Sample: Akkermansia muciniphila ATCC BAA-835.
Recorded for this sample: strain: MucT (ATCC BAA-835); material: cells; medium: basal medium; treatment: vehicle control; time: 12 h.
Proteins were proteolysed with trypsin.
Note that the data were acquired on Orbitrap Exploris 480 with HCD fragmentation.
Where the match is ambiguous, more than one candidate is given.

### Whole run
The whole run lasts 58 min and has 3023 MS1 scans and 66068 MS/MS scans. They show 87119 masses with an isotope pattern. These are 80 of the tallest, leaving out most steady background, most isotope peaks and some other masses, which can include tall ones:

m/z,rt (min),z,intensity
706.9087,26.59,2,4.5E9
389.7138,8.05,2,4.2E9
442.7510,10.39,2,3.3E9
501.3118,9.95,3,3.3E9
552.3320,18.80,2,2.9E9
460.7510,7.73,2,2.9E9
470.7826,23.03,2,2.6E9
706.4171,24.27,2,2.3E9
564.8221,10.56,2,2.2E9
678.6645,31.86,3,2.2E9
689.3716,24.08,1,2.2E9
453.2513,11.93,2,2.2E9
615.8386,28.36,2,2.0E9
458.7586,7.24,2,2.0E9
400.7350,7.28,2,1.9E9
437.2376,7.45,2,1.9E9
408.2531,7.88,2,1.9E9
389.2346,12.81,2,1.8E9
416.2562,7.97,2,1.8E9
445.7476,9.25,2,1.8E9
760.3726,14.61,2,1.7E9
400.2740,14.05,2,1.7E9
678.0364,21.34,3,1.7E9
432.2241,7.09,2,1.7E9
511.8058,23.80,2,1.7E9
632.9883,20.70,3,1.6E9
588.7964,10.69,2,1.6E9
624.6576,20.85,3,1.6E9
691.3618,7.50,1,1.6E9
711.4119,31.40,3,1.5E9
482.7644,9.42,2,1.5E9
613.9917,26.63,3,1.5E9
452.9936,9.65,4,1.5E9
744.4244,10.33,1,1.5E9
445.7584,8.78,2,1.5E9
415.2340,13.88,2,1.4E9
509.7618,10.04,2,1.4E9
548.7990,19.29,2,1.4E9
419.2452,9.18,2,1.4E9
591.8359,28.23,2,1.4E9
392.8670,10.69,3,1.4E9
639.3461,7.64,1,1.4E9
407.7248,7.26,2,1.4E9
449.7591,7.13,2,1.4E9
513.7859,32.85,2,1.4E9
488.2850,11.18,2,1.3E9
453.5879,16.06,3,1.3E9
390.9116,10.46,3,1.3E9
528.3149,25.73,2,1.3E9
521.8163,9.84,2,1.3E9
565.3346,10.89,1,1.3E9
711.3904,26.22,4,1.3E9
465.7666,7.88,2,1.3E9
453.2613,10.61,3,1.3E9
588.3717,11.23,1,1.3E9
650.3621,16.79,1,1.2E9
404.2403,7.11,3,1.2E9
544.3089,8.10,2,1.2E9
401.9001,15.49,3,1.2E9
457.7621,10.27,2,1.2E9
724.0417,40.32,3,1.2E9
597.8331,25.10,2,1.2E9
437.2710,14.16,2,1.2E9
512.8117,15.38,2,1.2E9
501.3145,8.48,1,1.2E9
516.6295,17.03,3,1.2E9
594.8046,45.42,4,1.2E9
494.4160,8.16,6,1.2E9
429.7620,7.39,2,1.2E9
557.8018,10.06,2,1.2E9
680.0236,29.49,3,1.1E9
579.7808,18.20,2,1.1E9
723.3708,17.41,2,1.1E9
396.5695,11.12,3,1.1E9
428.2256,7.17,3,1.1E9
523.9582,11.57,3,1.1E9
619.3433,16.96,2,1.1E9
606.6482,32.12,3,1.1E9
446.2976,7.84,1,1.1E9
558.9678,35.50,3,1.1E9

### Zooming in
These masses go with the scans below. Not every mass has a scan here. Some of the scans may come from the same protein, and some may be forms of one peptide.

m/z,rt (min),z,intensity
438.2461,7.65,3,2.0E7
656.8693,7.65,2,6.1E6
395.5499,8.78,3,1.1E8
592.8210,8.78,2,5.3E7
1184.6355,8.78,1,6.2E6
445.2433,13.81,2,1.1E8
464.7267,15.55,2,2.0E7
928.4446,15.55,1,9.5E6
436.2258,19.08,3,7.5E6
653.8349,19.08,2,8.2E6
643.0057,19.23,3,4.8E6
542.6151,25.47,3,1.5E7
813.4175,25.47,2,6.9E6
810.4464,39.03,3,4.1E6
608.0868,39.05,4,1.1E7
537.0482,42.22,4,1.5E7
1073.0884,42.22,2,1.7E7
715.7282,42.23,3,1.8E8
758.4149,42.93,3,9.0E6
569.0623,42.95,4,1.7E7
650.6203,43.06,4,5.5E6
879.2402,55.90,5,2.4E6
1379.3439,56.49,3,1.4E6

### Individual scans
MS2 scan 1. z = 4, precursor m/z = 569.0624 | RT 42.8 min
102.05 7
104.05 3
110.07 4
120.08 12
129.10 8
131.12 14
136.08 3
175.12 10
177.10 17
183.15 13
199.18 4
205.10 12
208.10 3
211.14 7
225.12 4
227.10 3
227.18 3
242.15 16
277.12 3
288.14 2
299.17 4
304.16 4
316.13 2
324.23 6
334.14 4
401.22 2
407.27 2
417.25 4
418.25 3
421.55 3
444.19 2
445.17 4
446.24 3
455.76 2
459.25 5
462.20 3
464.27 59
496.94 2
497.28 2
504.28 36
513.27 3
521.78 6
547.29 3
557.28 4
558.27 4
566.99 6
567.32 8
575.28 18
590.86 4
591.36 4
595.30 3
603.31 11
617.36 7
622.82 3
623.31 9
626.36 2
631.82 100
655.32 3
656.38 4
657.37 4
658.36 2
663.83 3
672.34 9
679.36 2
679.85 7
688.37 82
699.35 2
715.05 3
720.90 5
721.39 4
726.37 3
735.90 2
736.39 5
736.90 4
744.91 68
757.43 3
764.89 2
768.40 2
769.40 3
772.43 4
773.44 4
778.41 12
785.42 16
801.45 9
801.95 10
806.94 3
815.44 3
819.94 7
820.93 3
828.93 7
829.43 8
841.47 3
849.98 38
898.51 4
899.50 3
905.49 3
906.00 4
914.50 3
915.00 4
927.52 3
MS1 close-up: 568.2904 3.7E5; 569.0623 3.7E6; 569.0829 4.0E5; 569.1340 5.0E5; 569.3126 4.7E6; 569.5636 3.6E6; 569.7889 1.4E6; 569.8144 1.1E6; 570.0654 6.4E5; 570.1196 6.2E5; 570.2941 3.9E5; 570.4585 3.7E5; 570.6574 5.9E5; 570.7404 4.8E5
Rank 1: LQGFEPILLGYDHFLARQR - confident, 99%
From: D-3-phosphoglycerate dehydrogenase (Amuc_0705, B2UQ07)
Peak labels: 102.05 is E immonium, 110.07 is H immonium, 120.08 is F immonium, 136.08 is Y immonium, 175.12 is y1, 177.10 is int(GF-CO), 183.15 is int(PI-CO), 199.18 is int(IL-CO), 205.10 is int(GF), 211.14 is int(PI), 225.12 is b2-NH3, 227.10 is int(EP), 227.18 is int(IL), 242.15 is b2, 277.12 is int(FE), 299.17 is b3, 316.13 is int(GFE-H2O), 324.23 is int(PIL), 334.14 is int(GFE), 418.25 is a4, 421.55 is y10 3+, 446.24 is b4, 455.76 is y7-NH3 2+, 459.25 is y11 3+, 462.20 is int(QGFE), 464.27 is y7 2+, 496.94 is y12 3+, 497.28 is y12 3+ isotope, 513.27 is y8-NH3 2+, 521.78 is y8 2+, 547.29 is a5, 557.28 is b5-H2O, 566.99 is y14 3+, 567.32 is y14 3+ isotope, 575.28 is b5, 603.31 is y9 2+, 622.82 is y10-H2O 2+, 623.31 is y10-NH3 2+, 631.82 is y10 2+, 672.34 is b6, 679.36 is y11-H2O 2+, 679.85 is y11-NH3 2+, 688.37 is y11 2+, 735.90 is y12-H2O 2+, 736.39 is y12-NH3 2+, 744.91 is y12 2+, 757.43 is a7, 768.40 is b7-NH3, 773.44 is y6-NH3, 785.42 is b7, 801.45 is y13 2+, 801.95 is y13 2+ isotope, 841.47 is y14-NH3 2+, 849.98 is y14 2+, 898.51 is b8, 905.49 is y15-H2O 2+, 906.00 is y15-H2O 2+ isotope, 914.50 is y15 2+, 915.00 is y15 2+ isotope, 927.52 is y7

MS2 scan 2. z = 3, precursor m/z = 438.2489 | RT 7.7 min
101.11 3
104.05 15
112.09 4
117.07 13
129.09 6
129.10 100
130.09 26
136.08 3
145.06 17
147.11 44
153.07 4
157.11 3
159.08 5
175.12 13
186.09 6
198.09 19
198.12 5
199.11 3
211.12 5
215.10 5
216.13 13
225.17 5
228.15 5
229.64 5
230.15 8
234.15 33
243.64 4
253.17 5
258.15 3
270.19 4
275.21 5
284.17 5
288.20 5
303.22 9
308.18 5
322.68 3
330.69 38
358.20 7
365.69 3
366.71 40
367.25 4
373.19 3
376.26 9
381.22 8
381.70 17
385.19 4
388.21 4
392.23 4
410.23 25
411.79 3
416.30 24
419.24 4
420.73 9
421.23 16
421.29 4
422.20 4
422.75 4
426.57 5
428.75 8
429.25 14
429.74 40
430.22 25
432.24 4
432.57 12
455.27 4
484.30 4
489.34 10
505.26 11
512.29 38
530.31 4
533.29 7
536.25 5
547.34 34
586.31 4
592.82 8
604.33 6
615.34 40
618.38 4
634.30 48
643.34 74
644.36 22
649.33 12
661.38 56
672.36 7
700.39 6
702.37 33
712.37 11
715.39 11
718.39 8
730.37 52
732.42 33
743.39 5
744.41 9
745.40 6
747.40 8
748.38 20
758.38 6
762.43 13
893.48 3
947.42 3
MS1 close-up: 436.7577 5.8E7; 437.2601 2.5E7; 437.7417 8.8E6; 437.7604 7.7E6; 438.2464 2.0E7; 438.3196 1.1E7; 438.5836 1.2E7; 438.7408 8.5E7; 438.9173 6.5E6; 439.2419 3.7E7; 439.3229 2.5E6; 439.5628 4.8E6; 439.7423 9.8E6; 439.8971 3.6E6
Rank 1: KKYMGSELTKK - confident, 99%
From: D-3-phosphoglycerate dehydrogenase (Amuc_0705, B2UQ07)
Peak labels: 101.11 is a1, 104.05 is M immonium, 129.10 is b2 2+, 130.09 is y1-NH3, 136.08 is Y immonium, 147.11 is y1, 275.21 is y2, 376.26 is y3, 432.24 is precursor-H2O 3+, 432.57 is precursor-NH3 3+, 489.34 is y4, 533.29 is b4-H2O, 592.82 is y10 2+, 618.38 is y5, 745.40 is y7-NH3, 762.43 is y7, 893.48 is y8

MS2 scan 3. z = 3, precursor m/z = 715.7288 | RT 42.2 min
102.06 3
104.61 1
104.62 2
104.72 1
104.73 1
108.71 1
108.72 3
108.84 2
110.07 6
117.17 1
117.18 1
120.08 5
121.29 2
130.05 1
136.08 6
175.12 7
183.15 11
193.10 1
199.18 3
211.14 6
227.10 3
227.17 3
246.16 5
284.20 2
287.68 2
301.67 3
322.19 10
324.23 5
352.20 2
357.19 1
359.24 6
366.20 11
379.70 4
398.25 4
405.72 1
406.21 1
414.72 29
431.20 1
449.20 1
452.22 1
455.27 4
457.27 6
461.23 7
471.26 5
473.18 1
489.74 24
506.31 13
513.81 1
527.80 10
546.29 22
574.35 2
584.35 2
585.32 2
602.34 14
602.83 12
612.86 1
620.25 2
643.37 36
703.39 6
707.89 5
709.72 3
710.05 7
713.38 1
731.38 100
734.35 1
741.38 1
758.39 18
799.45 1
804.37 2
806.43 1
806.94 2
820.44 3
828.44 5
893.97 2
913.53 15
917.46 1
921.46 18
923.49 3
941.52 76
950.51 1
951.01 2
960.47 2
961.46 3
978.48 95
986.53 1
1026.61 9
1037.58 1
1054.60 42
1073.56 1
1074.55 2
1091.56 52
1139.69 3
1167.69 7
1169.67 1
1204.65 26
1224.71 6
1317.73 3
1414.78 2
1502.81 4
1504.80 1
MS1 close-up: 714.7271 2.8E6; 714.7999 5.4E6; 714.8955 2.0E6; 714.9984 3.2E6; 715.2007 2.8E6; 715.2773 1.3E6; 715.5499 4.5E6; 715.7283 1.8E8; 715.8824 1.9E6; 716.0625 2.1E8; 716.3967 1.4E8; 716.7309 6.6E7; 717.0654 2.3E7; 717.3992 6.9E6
Rank 1: RLQGFEPILLGYDHFLAR - confident, 99%
From: D-3-phosphoglycerate dehydrogenase (Amuc_0705, B2UQ07)
Peak labels: 102.06 is E immonium, 110.07 is H immonium, 120.08 is F immonium, 136.08 is Y immonium, 175.12 is y1, 183.15 is int(PI-CO), 199.18 is int(IL-CO), 211.14 is int(PI), 227.10 is int(EP), 227.17 is int(IL), 246.16 is y2, 284.20 is int(LLG), 301.67 is b5 2+, 322.19 is y5 2+, 324.23 is int(PIL), 357.19 is b6-H2O 2+, 359.24 is y3, 366.20 is b6 2+, 379.70 is y6 2+, 398.25 is b3, 405.72 is b7-H2O 2+, 406.21 is b7-NH3 2+, 414.72 is b7 2+, 431.20 is int(GFEP), 449.20 is int(LGYD), 452.22 is y7-H2O 2+, 455.27 is b4, 461.23 is y7 2+, 471.26 is b8 2+, 473.18 is int(GYDH), 489.74 is y8 2+, 506.31 is y4, 527.80 is b9 2+, 546.29 is y9 2+, 574.35 is a5, 584.35 is b10 2+, 585.32 is b5-NH3, 602.34 is b5, 602.83 is y10 2+, 612.86 is b11 2+, 643.37 is y5, 703.39 is a6, 707.89 is y12 2+, 709.72 is precursor-H2O 3+, 710.05 is precursor-NH3 3+, 713.38 is b6-H2O, 731.38 is b6, 758.39 is y6, 820.44 is b14 2+, 828.44 is b7, 893.97 is b15 2+, 913.53 is a8, 921.46 is y7, 941.52 is b8, 950.51 is b16 2+, 951.01 is b16 2+ isotope, 960.47 is y8-H2O, 961.46 is y8-NH3, 978.48 is y8, 986.53 is y17-NH3 2+, 1026.61 is a9, 1037.58 is b9-NH3, 1054.60 is b9, 1073.56 is y9-H2O, 1091.56 is y9, 1139.69 is a10, 1167.69 is b10, 1204.65 is y10, 1224.71 is b11, 1317.73 is y11, 1414.78 is y12, 1502.81 is b13

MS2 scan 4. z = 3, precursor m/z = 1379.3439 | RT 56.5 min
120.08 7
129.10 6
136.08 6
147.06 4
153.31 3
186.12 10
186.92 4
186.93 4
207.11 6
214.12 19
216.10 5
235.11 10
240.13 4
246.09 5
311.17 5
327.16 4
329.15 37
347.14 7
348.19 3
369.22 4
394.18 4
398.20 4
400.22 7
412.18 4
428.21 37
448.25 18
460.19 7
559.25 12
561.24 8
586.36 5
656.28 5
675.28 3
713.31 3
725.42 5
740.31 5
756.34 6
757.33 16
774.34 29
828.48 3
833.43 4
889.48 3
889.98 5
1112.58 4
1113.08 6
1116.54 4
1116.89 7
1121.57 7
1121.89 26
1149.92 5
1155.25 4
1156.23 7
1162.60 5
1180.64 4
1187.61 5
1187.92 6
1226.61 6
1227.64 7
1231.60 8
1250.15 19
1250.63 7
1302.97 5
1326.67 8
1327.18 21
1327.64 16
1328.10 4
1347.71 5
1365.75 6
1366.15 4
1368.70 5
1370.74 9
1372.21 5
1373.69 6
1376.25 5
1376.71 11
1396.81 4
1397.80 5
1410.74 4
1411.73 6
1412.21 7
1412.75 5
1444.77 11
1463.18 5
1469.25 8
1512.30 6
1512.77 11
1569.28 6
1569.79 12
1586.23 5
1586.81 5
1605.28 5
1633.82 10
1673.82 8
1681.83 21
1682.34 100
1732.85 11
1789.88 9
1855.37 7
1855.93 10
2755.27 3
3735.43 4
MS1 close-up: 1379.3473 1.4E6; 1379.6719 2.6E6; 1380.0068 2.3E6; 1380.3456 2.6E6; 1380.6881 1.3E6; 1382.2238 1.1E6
Rank 1: NVDVMNTPGANSNAVAEEVMAMILAYYRHIVQADATTR - probable, 90%
From: D-3-phosphoglycerate dehydrogenase (Amuc_0705, B2UQ07)
Peak labels: 136.08 is Y immonium, 186.12 is a2, 214.12 is b2, 327.16 is int(TPGA), 329.15 is b3, 347.14 is int(MNT), 348.19 is int(LAY), 400.22 is a4, 428.21 is b4, 448.25 is y4, 460.19 is int(DVMN), 559.25 is b5, 656.28 is b6-NH3, 756.34 is b7-H2O, 757.33 is b7-NH3, 774.34 is b7, 889.48 is y15 2+, 1112.58 is y19 2+, 1113.08 is y19 2+ isotope, 1226.61 is y21 2+, 1326.67 is y23 2+, 1327.18 is y23 2+ isotope, 1373.69 is precursor-NH3 3+, 1411.73 is y25 2+, 1412.75 is y12-H2O, 1569.28 is y28 2+, 1569.79 is y28 2+ isotope, 1681.83 is y31 2+

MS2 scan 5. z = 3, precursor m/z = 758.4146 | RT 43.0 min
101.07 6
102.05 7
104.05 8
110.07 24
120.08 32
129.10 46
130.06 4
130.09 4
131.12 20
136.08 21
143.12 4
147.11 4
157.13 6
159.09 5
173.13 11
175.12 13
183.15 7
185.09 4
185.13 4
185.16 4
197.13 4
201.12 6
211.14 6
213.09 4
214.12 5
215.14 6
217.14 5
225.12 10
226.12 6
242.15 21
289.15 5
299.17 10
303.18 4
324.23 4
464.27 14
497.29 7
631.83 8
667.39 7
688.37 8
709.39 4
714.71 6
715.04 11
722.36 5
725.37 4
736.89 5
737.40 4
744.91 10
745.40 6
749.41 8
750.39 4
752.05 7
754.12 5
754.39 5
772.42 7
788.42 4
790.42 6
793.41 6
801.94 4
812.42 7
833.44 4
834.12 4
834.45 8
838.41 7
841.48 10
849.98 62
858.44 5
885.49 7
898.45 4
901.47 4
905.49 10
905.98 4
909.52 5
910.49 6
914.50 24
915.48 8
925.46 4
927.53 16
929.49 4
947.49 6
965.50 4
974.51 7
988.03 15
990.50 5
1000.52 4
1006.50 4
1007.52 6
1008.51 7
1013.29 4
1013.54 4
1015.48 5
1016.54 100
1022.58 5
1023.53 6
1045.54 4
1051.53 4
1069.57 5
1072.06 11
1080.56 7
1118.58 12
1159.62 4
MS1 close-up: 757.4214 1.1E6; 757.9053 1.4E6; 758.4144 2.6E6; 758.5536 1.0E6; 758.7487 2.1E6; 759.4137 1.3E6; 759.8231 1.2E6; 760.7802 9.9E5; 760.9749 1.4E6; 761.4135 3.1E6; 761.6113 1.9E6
The same neutral mass as scan 1, in a different charge state and at about the same time. Shared peaks include that scan's y1, y7, y7 2+, y10 2+, y11 2+, y12 2+, y14 2+ and y15 2+.
Rank 1: LQGFEPILLGYDHFLARQR - confident, 99%
From: D-3-phosphoglycerate dehydrogenase (Amuc_0705, B2UQ07)
Peak labels: 101.07 is Q immonium, 102.05 is E immonium, 110.07 is H immonium, 120.08 is F immonium, 136.08 is Y immonium, 157.13 is int(LA-CO), 175.12 is y1, 183.15 is int(PI-CO), 185.13 is int(LA), 211.14 is int(PI), 225.12 is b2-NH3, 242.15 is b2, 299.17 is b3, 303.18 is y2, 324.23 is int(PIL), 464.27 is y7 2+, 631.83 is y10 2+, 688.37 is y11 2+, 744.91 is y12 2+, 849.98 is y14 2+, 905.49 is y15-H2O 2+, 905.98 is y15-NH3 2+, 910.49 is y7-NH3, 914.50 is y15 2+, 927.53 is y7, 988.03 is y16 2+, 1016.54 is y17 2+, 1072.06 is y18-NH3 2+

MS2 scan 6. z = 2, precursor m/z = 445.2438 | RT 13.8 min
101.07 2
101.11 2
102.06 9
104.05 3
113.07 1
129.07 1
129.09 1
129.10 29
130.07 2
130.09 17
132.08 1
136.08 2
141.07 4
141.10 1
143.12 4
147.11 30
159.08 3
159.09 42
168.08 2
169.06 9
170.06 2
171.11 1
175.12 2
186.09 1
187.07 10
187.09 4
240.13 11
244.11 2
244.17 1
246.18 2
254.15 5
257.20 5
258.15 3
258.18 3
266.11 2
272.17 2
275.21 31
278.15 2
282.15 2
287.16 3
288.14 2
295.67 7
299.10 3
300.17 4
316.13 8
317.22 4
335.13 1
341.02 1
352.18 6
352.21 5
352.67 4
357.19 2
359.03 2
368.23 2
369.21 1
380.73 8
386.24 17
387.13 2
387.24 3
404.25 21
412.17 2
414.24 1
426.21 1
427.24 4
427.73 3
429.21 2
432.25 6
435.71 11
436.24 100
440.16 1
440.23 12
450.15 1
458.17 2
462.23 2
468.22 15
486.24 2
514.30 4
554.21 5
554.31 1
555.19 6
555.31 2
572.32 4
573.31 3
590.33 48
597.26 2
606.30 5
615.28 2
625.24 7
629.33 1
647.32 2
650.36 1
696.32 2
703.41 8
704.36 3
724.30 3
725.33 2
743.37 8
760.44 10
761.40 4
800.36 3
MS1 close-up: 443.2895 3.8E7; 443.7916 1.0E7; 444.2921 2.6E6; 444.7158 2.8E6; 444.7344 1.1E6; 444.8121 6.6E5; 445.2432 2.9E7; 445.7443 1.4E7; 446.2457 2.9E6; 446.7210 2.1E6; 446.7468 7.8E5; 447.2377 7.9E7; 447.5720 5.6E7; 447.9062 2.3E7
Rank 1: EGLWEKK - confident, 99%
From: D-3-phosphoglycerate dehydrogenase (Amuc_0705, B2UQ07)
Peak labels: 101.11 is K immonium, 102.06 is a1, 129.10 is y1-H2O, 130.09 is y1-NH3, 143.12 is int(GL-CO), 147.11 is y1, 159.08 is a2, 159.09 is W immonium, 169.06 is b2-H2O, 171.11 is int(GL), 187.07 is b2, 240.13 is int(EK-H2O), 257.20 is y2-H2O, 258.15 is int(EK), 258.18 is y2-NH3, 272.17 is int(LW-CO), 275.21 is y2, 282.15 is b3-H2O, 287.16 is y4-NH3 2+, 288.14 is int(WE-CO), 295.67 is y4 2+, 300.17 is int(LW), 316.13 is int(WE), 352.21 is y5 2+, 357.19 is int(GLW), 380.73 is y6 2+, 386.24 is y3-H2O, 404.25 is y3, 436.24 is precursor-H2O 2+, 468.22 is b4-H2O, 486.24 is b4, 572.32 is y4-H2O, 573.31 is y4-NH3, 590.33 is y4, 597.26 is b5-H2O, 615.28 is b5, 703.41 is y5, 743.37 is b6, 760.44 is y6

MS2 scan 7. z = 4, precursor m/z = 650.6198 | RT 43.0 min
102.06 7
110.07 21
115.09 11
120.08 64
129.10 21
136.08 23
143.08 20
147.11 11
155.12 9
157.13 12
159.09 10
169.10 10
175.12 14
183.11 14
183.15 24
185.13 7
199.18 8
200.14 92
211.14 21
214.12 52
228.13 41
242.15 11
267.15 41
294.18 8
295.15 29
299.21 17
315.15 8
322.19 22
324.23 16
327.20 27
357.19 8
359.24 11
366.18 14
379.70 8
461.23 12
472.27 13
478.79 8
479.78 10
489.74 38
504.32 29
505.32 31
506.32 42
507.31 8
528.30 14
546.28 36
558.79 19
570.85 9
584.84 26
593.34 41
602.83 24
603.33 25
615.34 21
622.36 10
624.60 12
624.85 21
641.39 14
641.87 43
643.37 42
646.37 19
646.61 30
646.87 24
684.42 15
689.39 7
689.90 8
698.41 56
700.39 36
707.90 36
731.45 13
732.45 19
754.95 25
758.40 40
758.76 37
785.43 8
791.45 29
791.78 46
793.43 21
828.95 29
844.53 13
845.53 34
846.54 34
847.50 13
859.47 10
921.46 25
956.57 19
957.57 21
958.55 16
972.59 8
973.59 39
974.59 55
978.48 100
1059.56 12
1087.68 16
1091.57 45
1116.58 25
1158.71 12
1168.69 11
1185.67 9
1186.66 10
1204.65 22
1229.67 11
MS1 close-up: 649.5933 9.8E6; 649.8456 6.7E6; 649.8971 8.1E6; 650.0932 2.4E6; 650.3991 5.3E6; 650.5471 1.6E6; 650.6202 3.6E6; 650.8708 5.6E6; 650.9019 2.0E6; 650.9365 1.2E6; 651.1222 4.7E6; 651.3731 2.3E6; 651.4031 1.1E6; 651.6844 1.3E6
Compared with scan 3, the neutral mass is about 454.29 Da heavier. Recurring here: scan 3's y7 2+, y8, y8 2+, y9, y9 2+, y10, y10 2+ and y12 2+. Shifted by that mass, divided by the ion's charge: that scan's b6 to 1185.67 (b10 here), b6 2+ to 593.34 (b10 2+ here), b7 2+ to 641.87 (b11 2+ here), b8 2+ to 698.41 (b12 2+ here), b9 2+ to 754.95 (b13 2+ here).
Rank 1: NLVKRLQGFEPILLGYDHFLAR - confident, 99%
From: D-3-phosphoglycerate dehydrogenase (Amuc_0705, B2UQ07)
Peak labels: 102.06 is E immonium, 110.07 is H immonium, 120.08 is F immonium, 136.08 is Y immonium, 157.13 is int(LA-CO), 175.12 is y1, 183.15 is int(PI-CO), 185.13 is int(LA), 200.14 is a2, 211.14 is int(PI), 228.13 is b2, 242.15 is int(LQ), 299.21 is a3, 322.19 is y5 2+, 324.23 is int(PIL), 327.20 is b3, 359.24 is y3, 379.70 is y6 2+, 461.23 is y7 2+, 472.27 is y12 3+, 489.74 is y8 2+, 506.32 is y4, 546.28 is y9 2+, 593.34 is b10 2+, 602.83 is y10 2+, 603.33 is y10 2+ isotope, 641.87 is b11 2+, 643.37 is y5, 646.37 is precursor-NH3 4+, 689.90 is b12-NH3 2+, 698.41 is b12 2+, 707.90 is y12 2+, 754.95 is b13 2+, 758.40 is y6, 785.43 is b20 3+, 791.45 is y20 3+, 791.78 is y20 3+ isotope, 921.46 is y7, 978.48 is y8, 1091.57 is y9, 1185.67 is b10, 1186.66 is y20 2+, 1204.65 is y10
Looks chimeric with: AAAIQLNLPLFK, 2+, precursor 649.90. Ions: 143.08 is b2, 147.11 is y1, 214.12 is b3, 294.18 is y2, 504.32 is y4, 731.45 is y6, 844.53 is y7, 972.59 is y8

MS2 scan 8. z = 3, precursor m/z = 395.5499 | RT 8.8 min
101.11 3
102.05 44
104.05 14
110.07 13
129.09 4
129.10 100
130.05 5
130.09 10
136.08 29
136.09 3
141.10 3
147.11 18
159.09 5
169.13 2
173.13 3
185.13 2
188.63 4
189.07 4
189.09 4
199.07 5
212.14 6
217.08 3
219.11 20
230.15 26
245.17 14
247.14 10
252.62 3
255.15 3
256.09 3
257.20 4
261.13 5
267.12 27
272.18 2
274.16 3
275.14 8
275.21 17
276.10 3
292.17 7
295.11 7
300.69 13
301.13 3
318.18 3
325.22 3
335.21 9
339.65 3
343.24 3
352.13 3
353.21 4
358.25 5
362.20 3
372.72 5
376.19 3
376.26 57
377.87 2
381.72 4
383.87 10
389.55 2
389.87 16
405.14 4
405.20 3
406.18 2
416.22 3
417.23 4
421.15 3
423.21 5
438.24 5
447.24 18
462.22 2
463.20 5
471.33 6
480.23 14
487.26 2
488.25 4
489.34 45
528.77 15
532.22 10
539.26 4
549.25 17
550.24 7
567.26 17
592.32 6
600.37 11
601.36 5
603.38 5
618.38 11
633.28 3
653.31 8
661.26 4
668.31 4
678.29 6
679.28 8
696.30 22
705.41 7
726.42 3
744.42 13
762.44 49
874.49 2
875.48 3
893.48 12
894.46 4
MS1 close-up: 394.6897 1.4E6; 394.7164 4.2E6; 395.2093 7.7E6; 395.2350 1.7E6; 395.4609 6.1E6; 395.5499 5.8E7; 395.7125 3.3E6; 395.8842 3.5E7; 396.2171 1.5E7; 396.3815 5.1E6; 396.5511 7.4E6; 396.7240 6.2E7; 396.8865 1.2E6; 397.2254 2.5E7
Relative to scan 2, the neutral mass is about 128.10 Da lighter. The peaks in common include scan 2's y1, y2, y3, y4, y5, y7 and y8. Shifted by that mass, divided by the ion's charge: scan 2's y10 2+ to 528.77 (y9 2+ here).
Rank 1: KYMGSELTKK - confident, 99%
From: D-3-phosphoglycerate dehydrogenase (Amuc_0705, B2UQ07)
Peak labels: 101.11 is a1, 102.05 is E immonium, 104.05 is M immonium, 129.10 is y1-H2O, 130.09 is y1-NH3, 136.08 is Y immonium, 147.11 is y1, 188.63 is y3 2+, 189.07 is int(MG), 189.09 is int(SE-CO), 199.07 is int(SE-H2O), 212.14 is int(TK-H2O), 217.08 is int(SE), 230.15 is int(TK), 245.17 is y4 2+, 257.20 is y2-H2O, 267.12 is int(YM-CO), 274.16 is b2-H2O, 275.14 is b2-NH3, 275.21 is y2, 276.10 is int(MGS), 292.17 is b2, 295.11 is int(YM), 300.69 is y5-H2O 2+, 325.22 is int(LTK-H2O), 339.65 is b6-H2O 2+, 343.24 is int(LTK), 352.13 is int(YMG), 353.21 is y6 2+, 358.25 is y3-H2O, 376.26 is y3, 381.72 is y7 2+, 389.55 is precursor-H2O 3+, 389.87 is precursor-NH3 3+, 405.14 is int(MGSE), 405.20 is b7 2+, 406.18 is b3-NH3, 423.21 is b3, 438.24 is y8-H2O 2+, 447.24 is y8 2+, 462.22 is b4-H2O, 463.20 is b4-NH3, 471.33 is y4-H2O, 480.23 is b4, 489.34 is y4, 528.77 is y9 2+, 539.26 is a5, 549.25 is b5-H2O, 550.24 is b5-NH3, 567.26 is b5, 600.37 is y5-H2O, 601.36 is y5-NH3, 618.38 is y5, 668.31 is a6, 678.29 is b6-H2O, 679.28 is b6-NH3, 696.30 is b6, 705.41 is y6, 744.42 is y7-H2O, 762.44 is y7, 875.48 is y8-H2O, 893.48 is y8

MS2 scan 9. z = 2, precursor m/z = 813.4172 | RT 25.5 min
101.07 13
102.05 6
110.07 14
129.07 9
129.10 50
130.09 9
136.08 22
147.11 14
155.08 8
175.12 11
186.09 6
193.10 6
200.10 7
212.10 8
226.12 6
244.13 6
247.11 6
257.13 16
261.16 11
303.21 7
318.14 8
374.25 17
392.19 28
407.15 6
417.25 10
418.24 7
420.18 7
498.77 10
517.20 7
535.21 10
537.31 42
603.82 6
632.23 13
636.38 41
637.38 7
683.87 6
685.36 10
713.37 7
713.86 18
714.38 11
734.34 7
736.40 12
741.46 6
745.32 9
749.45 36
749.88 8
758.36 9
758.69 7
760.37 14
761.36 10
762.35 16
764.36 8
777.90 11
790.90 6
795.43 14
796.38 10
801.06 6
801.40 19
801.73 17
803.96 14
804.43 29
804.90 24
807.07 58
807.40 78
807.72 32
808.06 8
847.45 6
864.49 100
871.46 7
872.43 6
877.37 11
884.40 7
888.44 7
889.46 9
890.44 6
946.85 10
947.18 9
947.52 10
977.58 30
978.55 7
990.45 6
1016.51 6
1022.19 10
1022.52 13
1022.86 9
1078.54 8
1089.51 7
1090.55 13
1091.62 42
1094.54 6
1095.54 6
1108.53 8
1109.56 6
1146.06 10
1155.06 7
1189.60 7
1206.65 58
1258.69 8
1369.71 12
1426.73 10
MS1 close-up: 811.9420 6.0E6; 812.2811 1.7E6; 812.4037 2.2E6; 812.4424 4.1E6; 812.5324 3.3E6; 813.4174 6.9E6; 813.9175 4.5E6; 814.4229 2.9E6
Rank 1: AGAGYDNIDIVYARK - confident, 99%
From: D-3-phosphoglycerate dehydrogenase (Amuc_0705, B2UQ07)
Peak labels: 101.07 is a2, 129.07 is b2, 129.10 is y1-H2O, 130.09 is y1-NH3, 136.08 is Y immonium, 147.11 is y1, 186.09 is int(GAG), 200.10 is b3, 257.13 is b4, 303.21 is y2, 374.25 is y3, 392.19 is a5, 420.18 is b5, 517.20 is b6-H2O, 535.21 is b6, 537.31 is y4, 603.82 is y10 2+, 632.23 is b7-NH3, 636.38 is y5, 685.36 is y11 2+, 713.86 is y12 2+, 734.34 is a8, 745.32 is b8-NH3, 762.35 is b8, 777.90 is y14 2+, 804.90 is precursor-NH3 2+, 864.49 is y7, 877.37 is b9, 977.58 is y8, 990.45 is b10, 1089.51 is b11, 1091.62 is y9, 1189.60 is y10-NH3, 1206.65 is y10, 1369.71 is y11, 1426.73 is y12

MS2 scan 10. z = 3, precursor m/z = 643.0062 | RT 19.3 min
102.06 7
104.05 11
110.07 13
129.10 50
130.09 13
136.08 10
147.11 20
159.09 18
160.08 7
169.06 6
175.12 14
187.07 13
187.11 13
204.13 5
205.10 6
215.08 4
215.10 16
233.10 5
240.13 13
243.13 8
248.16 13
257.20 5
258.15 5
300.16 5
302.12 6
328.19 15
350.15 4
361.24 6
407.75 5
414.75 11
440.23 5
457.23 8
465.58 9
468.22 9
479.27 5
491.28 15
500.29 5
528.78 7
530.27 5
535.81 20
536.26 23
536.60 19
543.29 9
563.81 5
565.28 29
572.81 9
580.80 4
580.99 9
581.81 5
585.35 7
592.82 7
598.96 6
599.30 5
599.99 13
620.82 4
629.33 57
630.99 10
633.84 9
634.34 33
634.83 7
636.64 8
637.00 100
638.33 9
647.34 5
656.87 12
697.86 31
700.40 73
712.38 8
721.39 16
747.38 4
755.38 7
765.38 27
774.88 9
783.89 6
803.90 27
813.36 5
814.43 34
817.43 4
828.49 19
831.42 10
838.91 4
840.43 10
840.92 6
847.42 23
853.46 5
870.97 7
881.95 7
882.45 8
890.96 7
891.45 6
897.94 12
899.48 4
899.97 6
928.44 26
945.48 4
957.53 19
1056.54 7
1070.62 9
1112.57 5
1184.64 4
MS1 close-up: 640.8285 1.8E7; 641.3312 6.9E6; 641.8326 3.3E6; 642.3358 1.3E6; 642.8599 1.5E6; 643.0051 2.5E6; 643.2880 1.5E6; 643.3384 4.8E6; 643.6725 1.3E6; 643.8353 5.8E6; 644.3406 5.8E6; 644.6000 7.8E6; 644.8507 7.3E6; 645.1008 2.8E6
Against scan 6, this peptide measures about 1037.52 Da heavier. The peaks in common include scan 6's b2 and y1. Shifted by that mass, divided by the ion's charge: that scan's y4 2+ to 814.43 (y13 2+ here), y5 2+ to 870.97 (y14 2+ here), y6 2+ to 899.48 (y15 2+ here).
Rank 1: EGLWEKKKYMGSELTK - confident, 99%
From: D-3-phosphoglycerate dehydrogenase (Amuc_0705, B2UQ07)
Peak labels: 102.06 is a1, 104.05 is M immonium, 129.10 is y1-H2O, 130.09 is y1-NH3, 136.08 is Y immonium, 147.11 is y1, 159.09 is W immonium, 169.06 is b2-H2O, 187.07 is b2, 240.13 is int(EK-H2O), 243.13 is int(EL), 248.16 is y2, 257.20 is int(KK), 258.15 is int(EK), 300.16 is b3, 361.24 is y3, 468.22 is b4-H2O, 491.28 is b8-H2O 2+, 500.29 is b8 2+, 528.78 is y9 2+, 543.29 is y13 3+, 572.81 is b9-H2O 2+, 580.99 is y14 3+, 581.81 is b9 2+, 592.82 is y10 2+, 599.99 is y15 3+, 634.34 is y6, 637.00 is precursor-H2O 3+, 638.33 is b10-H2O 2+, 647.34 is b10 2+, 656.87 is y11 2+, 712.38 is y12-H2O 2+, 721.39 is y12 2+, 765.38 is y7, 774.88 is b13-H2O 2+, 783.89 is b13 2+, 814.43 is y13 2+, 831.42 is b14-H2O 2+, 840.43 is b14 2+, 853.46 is b7-H2O, 870.97 is y14 2+, 881.95 is b15-H2O 2+, 882.45 is b15-NH3 2+, 890.96 is b15 2+, 899.48 is y15 2+, 928.44 is y8, 1056.54 is y9, 1184.64 is y10
Looks chimeric with: DVLEKPEVISR, 2+, precursor 642.86. Ions: 175.12 is y1, 215.10 is b2, 328.19 is b3, 457.23 is b4, 700.40 is y6, 828.49 is y7, 957.53 is y8, 1070.62 is y9

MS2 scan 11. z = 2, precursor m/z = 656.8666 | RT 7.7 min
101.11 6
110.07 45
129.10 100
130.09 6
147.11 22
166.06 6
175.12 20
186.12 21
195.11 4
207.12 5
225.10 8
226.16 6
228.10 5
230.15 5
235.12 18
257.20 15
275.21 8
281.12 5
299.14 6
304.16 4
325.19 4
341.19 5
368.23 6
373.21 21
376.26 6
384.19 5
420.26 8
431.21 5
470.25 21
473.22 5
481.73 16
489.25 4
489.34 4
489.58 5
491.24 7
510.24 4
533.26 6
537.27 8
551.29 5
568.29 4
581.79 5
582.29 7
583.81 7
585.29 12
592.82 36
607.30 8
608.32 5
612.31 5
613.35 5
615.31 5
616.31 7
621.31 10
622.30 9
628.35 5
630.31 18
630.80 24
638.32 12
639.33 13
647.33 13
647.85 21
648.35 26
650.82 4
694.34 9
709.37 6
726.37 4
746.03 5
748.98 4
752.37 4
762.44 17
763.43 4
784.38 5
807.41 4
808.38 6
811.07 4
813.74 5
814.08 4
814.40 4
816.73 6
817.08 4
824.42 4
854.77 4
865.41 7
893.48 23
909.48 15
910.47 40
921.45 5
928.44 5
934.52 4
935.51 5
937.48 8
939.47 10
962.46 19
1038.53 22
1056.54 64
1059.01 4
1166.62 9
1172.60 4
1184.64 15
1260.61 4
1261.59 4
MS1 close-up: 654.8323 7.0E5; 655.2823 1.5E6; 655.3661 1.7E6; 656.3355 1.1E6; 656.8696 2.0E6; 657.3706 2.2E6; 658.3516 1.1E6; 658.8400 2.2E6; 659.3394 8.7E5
Same neutral mass as scan 2, at another charge and at about the same time. The peaks in common include that scan's y1, y2, y3, y4, y7, y8 and y10 2+.
Rank 1: KKYMGSELTKK - confident, 99%
From: D-3-phosphoglycerate dehydrogenase (Amuc_0705, B2UQ07)
Peak labels: 101.11 is a1, 129.10 is y1-H2O, 130.09 is y1-NH3, 147.11 is y1, 257.20 is b2, 275.21 is y2, 373.21 is y7-NH3 2+, 376.26 is y3, 420.26 is b3, 489.34 is y4, 551.29 is b4, 583.81 is b10 2+, 592.82 is y10 2+, 608.32 is b5, 647.85 is precursor-H2O 2+, 648.35 is precursor-NH3 2+, 762.44 is y7, 893.48 is y8, 937.48 is b8, 1038.53 is b9, 1056.54 is y9, 1166.62 is b10, 1184.64 is y10

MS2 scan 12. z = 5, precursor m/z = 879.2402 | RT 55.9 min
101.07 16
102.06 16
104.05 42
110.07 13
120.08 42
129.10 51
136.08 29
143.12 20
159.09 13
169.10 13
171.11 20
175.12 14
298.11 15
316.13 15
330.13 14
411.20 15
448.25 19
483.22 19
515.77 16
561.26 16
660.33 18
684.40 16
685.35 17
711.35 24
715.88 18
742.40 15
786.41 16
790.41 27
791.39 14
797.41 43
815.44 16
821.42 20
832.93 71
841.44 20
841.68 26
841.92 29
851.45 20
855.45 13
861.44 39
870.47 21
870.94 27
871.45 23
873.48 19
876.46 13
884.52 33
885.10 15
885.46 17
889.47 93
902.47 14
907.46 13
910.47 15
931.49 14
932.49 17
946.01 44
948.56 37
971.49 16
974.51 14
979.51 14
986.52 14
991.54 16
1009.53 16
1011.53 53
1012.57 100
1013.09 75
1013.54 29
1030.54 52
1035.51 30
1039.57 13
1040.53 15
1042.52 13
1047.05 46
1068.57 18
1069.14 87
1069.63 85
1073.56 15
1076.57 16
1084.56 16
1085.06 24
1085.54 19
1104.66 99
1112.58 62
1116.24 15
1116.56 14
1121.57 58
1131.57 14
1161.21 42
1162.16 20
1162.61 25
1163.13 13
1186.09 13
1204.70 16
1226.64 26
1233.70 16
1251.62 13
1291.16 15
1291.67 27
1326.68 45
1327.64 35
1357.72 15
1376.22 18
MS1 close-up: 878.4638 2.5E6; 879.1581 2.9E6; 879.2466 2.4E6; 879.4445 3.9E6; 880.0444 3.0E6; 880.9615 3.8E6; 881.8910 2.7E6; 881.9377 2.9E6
Against scan 4, the neutral mass is about 256.15 Da heavier. Recurring here: scan 4's y4, y15 2+, y19 2+, y21 2+ and y23 2+.
Rank 1: KKNVDVMNTPGANSNAVAEEVMAMILAYYRHIVQADATTR - probable, 90%
From: D-3-phosphoglycerate dehydrogenase (Amuc_0705, B2UQ07)
Peak labels: 101.07 is Q immonium, 102.06 is E immonium, 104.05 is M immonium, 110.07 is H immonium, 129.10 is b2 2+, 136.08 is Y immonium, 175.12 is y1, 298.11 is int(NSN-H2O), 316.13 is int(NSN), 330.13 is int(AEE), 448.25 is y4, 515.77 is b9 2+, 684.40 is b6, 685.35 is b13 2+, 715.88 is y12 2+, 797.41 is y13 2+, 815.44 is b7, 821.42 is b16 2+, 832.93 is y14 2+, 861.44 is y8, 870.94 is b17 2+, 889.47 is y15 2+, 946.01 is y16 2+, 974.51 is y9, 979.51 is y26 3+, 1011.53 is y17 2+, 1030.54 is b9, 1035.51 is b20 2+, 1042.52 is b29 3+, 1047.05 is y18 2+, 1112.58 is y19 2+, 1121.57 is y31 3+, 1186.09 is b23 2+, 1226.64 is y21 2+, 1291.16 is y22 2+, 1291.67 is y22 2+ isotope, 1326.68 is y23 2+, 1376.22 is y24 2+

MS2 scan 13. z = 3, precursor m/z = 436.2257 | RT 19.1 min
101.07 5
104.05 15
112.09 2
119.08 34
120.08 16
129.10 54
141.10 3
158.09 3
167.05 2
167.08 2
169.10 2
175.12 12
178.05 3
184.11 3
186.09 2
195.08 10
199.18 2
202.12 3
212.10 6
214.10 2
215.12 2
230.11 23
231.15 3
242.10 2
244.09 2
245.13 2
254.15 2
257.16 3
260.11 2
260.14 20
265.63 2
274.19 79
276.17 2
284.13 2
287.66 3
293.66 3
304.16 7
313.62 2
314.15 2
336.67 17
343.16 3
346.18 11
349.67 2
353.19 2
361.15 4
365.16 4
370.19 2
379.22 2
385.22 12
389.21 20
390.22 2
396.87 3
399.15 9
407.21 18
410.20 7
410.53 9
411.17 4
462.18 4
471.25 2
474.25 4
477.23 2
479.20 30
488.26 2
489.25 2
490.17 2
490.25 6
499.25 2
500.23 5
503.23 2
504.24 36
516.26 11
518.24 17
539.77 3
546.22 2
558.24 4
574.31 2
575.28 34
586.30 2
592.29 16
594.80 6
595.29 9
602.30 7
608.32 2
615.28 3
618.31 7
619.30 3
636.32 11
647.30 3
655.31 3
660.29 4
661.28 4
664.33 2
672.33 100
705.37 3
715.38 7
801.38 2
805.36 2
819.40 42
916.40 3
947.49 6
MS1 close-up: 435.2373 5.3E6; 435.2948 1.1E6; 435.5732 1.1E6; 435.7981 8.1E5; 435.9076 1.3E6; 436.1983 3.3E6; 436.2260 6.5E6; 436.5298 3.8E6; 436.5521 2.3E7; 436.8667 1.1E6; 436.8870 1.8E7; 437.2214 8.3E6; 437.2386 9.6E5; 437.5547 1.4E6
Rank 1: MKDGAVLINCSR - probable, 90%
From: D-3-phosphoglycerate dehydrogenase (Amuc_0705, B2UQ07)
Peak labels: 104.05 is M immonium, 112.09 is R-NH3 immonium, 158.09 is y1-NH3, 175.12 is y1, 260.14 is b2, 353.19 is y6 2+, 365.16 is y3, 462.18 is y4-NH3, 479.20 is y4, 503.23 is b5, 592.29 is y5, 602.30 is b6, 705.37 is y6, 715.38 is b7
Looks chimeric with: TQMKFPADDVR, 3+, precursor 436.55. Ions: 230.11 is b2, 274.19 is y2, 361.15 is b3, 489.25 is b4, 504.24 is y4, 575.28 is y5, 636.32 is b5, 672.33 is y6, 819.40 is y7, 947.49 is y8

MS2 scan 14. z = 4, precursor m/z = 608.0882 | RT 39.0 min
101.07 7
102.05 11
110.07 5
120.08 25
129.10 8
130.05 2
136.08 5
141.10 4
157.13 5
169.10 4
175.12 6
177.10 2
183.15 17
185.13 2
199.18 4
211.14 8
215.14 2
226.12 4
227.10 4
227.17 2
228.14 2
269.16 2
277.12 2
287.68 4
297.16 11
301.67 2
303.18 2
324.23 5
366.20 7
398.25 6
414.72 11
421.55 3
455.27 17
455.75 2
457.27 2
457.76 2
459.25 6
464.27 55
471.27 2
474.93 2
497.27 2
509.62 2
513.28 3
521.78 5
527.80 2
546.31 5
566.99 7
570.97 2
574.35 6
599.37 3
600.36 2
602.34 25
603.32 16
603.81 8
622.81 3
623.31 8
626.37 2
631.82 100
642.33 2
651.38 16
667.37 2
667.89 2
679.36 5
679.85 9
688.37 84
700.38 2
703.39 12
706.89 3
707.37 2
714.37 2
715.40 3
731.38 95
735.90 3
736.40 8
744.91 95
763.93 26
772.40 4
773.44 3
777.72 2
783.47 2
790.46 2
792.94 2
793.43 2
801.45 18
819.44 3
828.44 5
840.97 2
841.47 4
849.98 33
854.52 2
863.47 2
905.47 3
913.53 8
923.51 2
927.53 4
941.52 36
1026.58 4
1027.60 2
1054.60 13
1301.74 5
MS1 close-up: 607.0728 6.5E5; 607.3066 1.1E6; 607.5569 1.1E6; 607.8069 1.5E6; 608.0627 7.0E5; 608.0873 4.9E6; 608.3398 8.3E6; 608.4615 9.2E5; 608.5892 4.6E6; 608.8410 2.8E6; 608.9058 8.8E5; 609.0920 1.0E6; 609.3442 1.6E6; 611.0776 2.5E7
Relative to scan 5, the neutral mass is about 156.10 Da heavier. The peaks in common include scan 5's y1, y2, y7, y7 2+, y10 2+, y11 2+, y12 2+ and y14 2+. Moved by the same mass: that scan's b2 to 398.25 (b3 here), b3 to 455.27 (b4 here).
Rank 1: RLQGFEPILLGYDHFLARQR - confident, 99%
From: D-3-phosphoglycerate dehydrogenase (Amuc_0705, B2UQ07)
Peak labels: 101.07 is Q immonium, 102.05 is E immonium, 110.07 is H immonium, 120.08 is F immonium, 136.08 is Y immonium, 157.13 is int(LA-CO), 175.12 is y1, 183.15 is int(PI-CO), 185.13 is int(LA), 199.18 is int(IL-CO), 211.14 is int(PI), 215.14 is y5 3+, 227.10 is int(EP), 227.17 is int(IL), 228.14 is b4 2+, 277.12 is int(FE), 301.67 is b5 2+, 303.18 is y2, 324.23 is int(PIL), 366.20 is b6 2+, 398.25 is b3, 414.72 is b7 2+, 421.55 is y10 3+, 455.27 is b4, 455.75 is y7-NH3 2+, 459.25 is y11 3+, 464.27 is y7 2+, 471.27 is b8 2+, 521.78 is y8 2+, 527.80 is b9 2+, 566.99 is y14 3+, 574.35 is a5, 602.34 is b5, 622.81 is y10-H2O 2+, 623.31 is y10-NH3 2+, 626.37 is y5-NH3, 631.82 is y10 2+, 679.36 is y11-H2O 2+, 679.85 is y11-NH3 2+, 688.37 is y11 2+, 703.39 is a6, 731.38 is b6, 735.90 is y12-H2O 2+, 736.40 is y12-NH3 2+, 744.91 is y12 2+, 773.44 is y6-NH3, 792.94 is y13-NH3 2+, 801.45 is y13 2+, 828.44 is b7, 840.97 is y14-H2O 2+, 841.47 is y14-NH3 2+, 849.98 is y14 2+, 913.53 is a8, 923.51 is b8-H2O, 927.53 is y7, 941.52 is b8, 1054.60 is b9

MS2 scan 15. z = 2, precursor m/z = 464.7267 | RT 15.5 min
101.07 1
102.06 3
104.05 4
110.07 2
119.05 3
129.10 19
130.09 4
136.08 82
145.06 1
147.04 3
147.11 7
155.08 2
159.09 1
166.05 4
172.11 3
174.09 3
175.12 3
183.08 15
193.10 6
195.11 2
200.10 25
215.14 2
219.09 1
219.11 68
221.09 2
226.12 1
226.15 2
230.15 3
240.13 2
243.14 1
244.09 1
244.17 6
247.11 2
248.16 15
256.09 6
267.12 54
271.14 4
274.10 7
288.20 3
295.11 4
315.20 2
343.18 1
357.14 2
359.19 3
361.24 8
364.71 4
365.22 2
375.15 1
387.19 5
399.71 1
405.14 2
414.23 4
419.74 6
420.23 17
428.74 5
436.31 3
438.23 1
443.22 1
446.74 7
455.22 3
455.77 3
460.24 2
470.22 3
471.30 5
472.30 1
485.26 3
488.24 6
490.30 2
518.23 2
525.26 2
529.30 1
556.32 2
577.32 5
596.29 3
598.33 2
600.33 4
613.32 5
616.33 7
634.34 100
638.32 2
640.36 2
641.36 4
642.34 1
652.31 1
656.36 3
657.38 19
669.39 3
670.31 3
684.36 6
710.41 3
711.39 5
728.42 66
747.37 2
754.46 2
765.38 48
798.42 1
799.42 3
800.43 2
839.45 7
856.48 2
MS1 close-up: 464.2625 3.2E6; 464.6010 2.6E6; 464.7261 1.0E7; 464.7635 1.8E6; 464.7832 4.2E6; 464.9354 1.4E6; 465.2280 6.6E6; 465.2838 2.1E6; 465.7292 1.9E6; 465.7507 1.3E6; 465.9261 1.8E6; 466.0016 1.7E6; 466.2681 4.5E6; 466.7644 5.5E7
Relative to scan 10, this peptide measures about 998.56 Da lighter. Shared peaks include that scan's y1, y2, y3, y6 and y7.
Rank 1: YMGSELTK - confident, 99%
From: D-3-phosphoglycerate dehydrogenase (Amuc_0705, B2UQ07)
Peak labels: 102.06 is E immonium, 104.05 is M immonium, 129.10 is y1-H2O, 130.09 is y1-NH3, 136.08 is Y immonium, 145.06 is int(GS), 147.11 is y1, 215.14 is int(LT), 230.15 is y2-H2O, 243.14 is int(EL), 248.16 is y2, 256.09 is int(GSE-H2O), 267.12 is a2, 274.10 is int(GSE), 295.11 is b2, 361.24 is y3, 387.19 is int(GSEL), 405.14 is int(MGSE), 577.32 is y5, 616.33 is y6-H2O, 634.34 is y6, 747.37 is y7-H2O, 765.38 is y7

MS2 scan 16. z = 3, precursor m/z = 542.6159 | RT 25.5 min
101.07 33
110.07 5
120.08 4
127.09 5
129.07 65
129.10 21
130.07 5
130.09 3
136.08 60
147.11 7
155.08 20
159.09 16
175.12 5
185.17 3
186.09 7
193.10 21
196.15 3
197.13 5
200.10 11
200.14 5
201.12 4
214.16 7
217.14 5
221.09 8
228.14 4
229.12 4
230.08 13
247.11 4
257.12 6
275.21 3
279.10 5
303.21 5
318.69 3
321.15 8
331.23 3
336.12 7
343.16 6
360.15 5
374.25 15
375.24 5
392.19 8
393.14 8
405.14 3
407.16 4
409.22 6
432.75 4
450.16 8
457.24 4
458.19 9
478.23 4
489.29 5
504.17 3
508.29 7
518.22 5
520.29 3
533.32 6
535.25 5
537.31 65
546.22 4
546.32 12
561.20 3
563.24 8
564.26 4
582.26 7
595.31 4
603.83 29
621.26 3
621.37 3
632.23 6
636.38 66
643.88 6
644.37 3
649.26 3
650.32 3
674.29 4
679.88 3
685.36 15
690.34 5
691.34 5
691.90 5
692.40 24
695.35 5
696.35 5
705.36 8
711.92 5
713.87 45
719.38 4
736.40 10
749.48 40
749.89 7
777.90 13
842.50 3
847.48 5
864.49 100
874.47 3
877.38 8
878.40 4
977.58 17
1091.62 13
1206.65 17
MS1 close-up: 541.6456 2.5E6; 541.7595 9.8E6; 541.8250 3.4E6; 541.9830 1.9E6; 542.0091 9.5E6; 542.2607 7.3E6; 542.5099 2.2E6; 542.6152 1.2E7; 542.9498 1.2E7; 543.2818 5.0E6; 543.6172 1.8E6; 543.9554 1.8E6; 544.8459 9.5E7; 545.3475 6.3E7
Same neutral mass as scan 9, at another charge and at about the same time. Recurring here: that scan's y7, y8, y9, y10, y10 2+, y11 2+, y12 2+ and y14 2+.
Rank 1: AGAGYDNIDIVYARK - confident, 99%
From: D-3-phosphoglycerate dehydrogenase (Amuc_0705, B2UQ07)
Peak labels: 101.07 is a2, 129.07 is b2, 129.10 is y1-H2O, 130.09 is y1-NH3, 136.08 is Y immonium, 147.11 is y1, 186.09 is int(GAG), 193.10 is int(GY-CO), 200.10 is b3, 200.14 is int(NI-CO), 221.09 is int(GY), 228.14 is int(NI), 230.08 is int(DN), 257.12 is b4, 279.10 is int(YD), 303.21 is y2, 318.69 is y5 2+, 336.12 is int(GYD), 343.16 is int(DNI), 374.25 is y3, 393.14 is int(YDN), 407.16 is int(AGYD), 432.75 is y7 2+, 450.16 is int(GYDN), 458.19 is int(DNID), 489.29 is y8 2+, 520.29 is y4-NH3, 537.31 is y4, 546.32 is y9 2+, 595.31 is y10-NH3 2+, 603.83 is y10 2+, 632.23 is b7-NH3, 636.38 is y5, 649.26 is b7, 685.36 is y11 2+, 705.36 is y12-NH3 2+, 713.87 is y12 2+, 777.90 is y14 2+, 847.48 is y7-NH3, 864.49 is y7, 977.58 is y8, 1091.62 is y9, 1206.65 is y10

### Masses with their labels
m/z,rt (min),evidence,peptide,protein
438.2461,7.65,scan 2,KKYMGSELTKK,D-3-phosphoglycerate dehydrogenase (B2UQ07)
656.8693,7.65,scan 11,KKYMGSELTKK,D-3-phosphoglycerate dehydrogenase (B2UQ07)
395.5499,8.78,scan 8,KYMGSELTKK,D-3-phosphoglycerate dehydrogenase (B2UQ07)
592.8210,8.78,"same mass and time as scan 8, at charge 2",KYMGSELTKK,D-3-phosphoglycerate dehydrogenase (B2UQ07)
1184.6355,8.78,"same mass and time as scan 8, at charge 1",KYMGSELTKK,D-3-phosphoglycerate dehydrogenase (B2UQ07)
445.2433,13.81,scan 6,EGLWEKK,D-3-phosphoglycerate dehydrogenase (B2UQ07)
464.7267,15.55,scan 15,YMGSELTK,D-3-phosphoglycerate dehydrogenase (B2UQ07)
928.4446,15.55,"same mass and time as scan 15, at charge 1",YMGSELTK,D-3-phosphoglycerate dehydrogenase (B2UQ07)
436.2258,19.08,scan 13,MKDGAVLINCSR,D-3-phosphoglycerate dehydrogenase (B2UQ07)
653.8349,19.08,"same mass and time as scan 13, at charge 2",MKDGAVLINCSR,D-3-phosphoglycerate dehydrogenase (B2UQ07)
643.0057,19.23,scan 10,EGLWEKKKYMGSELTK,D-3-phosphoglycerate dehydrogenase (B2UQ07)
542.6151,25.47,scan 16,AGAGYDNIDIVYARK,D-3-phosphoglycerate dehydrogenase (B2UQ07)
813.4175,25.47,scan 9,AGAGYDNIDIVYARK,D-3-phosphoglycerate dehydrogenase (B2UQ07)
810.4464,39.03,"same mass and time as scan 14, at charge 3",RLQGFEPILLGYDHFLARQR,D-3-phosphoglycerate dehydrogenase (B2UQ07)
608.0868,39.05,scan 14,RLQGFEPILLGYDHFLARQR,D-3-phosphoglycerate dehydrogenase (B2UQ07)
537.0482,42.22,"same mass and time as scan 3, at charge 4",RLQGFEPILLGYDHFLAR,D-3-phosphoglycerate dehydrogenase (B2UQ07)
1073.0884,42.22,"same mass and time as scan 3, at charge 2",RLQGFEPILLGYDHFLAR,D-3-phosphoglycerate dehydrogenase (B2UQ07)
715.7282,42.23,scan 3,RLQGFEPILLGYDHFLAR,D-3-phosphoglycerate dehydrogenase (B2UQ07)
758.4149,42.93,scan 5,LQGFEPILLGYDHFLARQR,D-3-phosphoglycerate dehydrogenase (B2UQ07)
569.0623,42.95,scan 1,LQGFEPILLGYDHFLARQR,D-3-phosphoglycerate dehydrogenase (B2UQ07)
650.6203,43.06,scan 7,NLVKRLQGFEPILLGYDHFLAR,D-3-phosphoglycerate dehydrogenase (B2UQ07)
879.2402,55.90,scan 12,KKNVDVMNTPGANSNAVAEEVMAMILAYYRHIVQADATTR,D-3-phosphoglycerate dehydrogenase (B2UQ07)
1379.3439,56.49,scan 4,NVDVMNTPGANSNAVAEEVMAMILAYYRHIVQADATTR,D-3-phosphoglycerate dehydrogenase (B2UQ07)

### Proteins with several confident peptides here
- Scans 1, 2, 3, 4, 5, 6, 7, 8, 9, 10, 11, 12, 13, 14, 15 and 16: 13 peptides of D-3-phosphoglycerate dehydrogenase (Amuc_0705, B2UQ07). These scans cover residues 70-140, 153-176 and 219-230 of its 523 residues.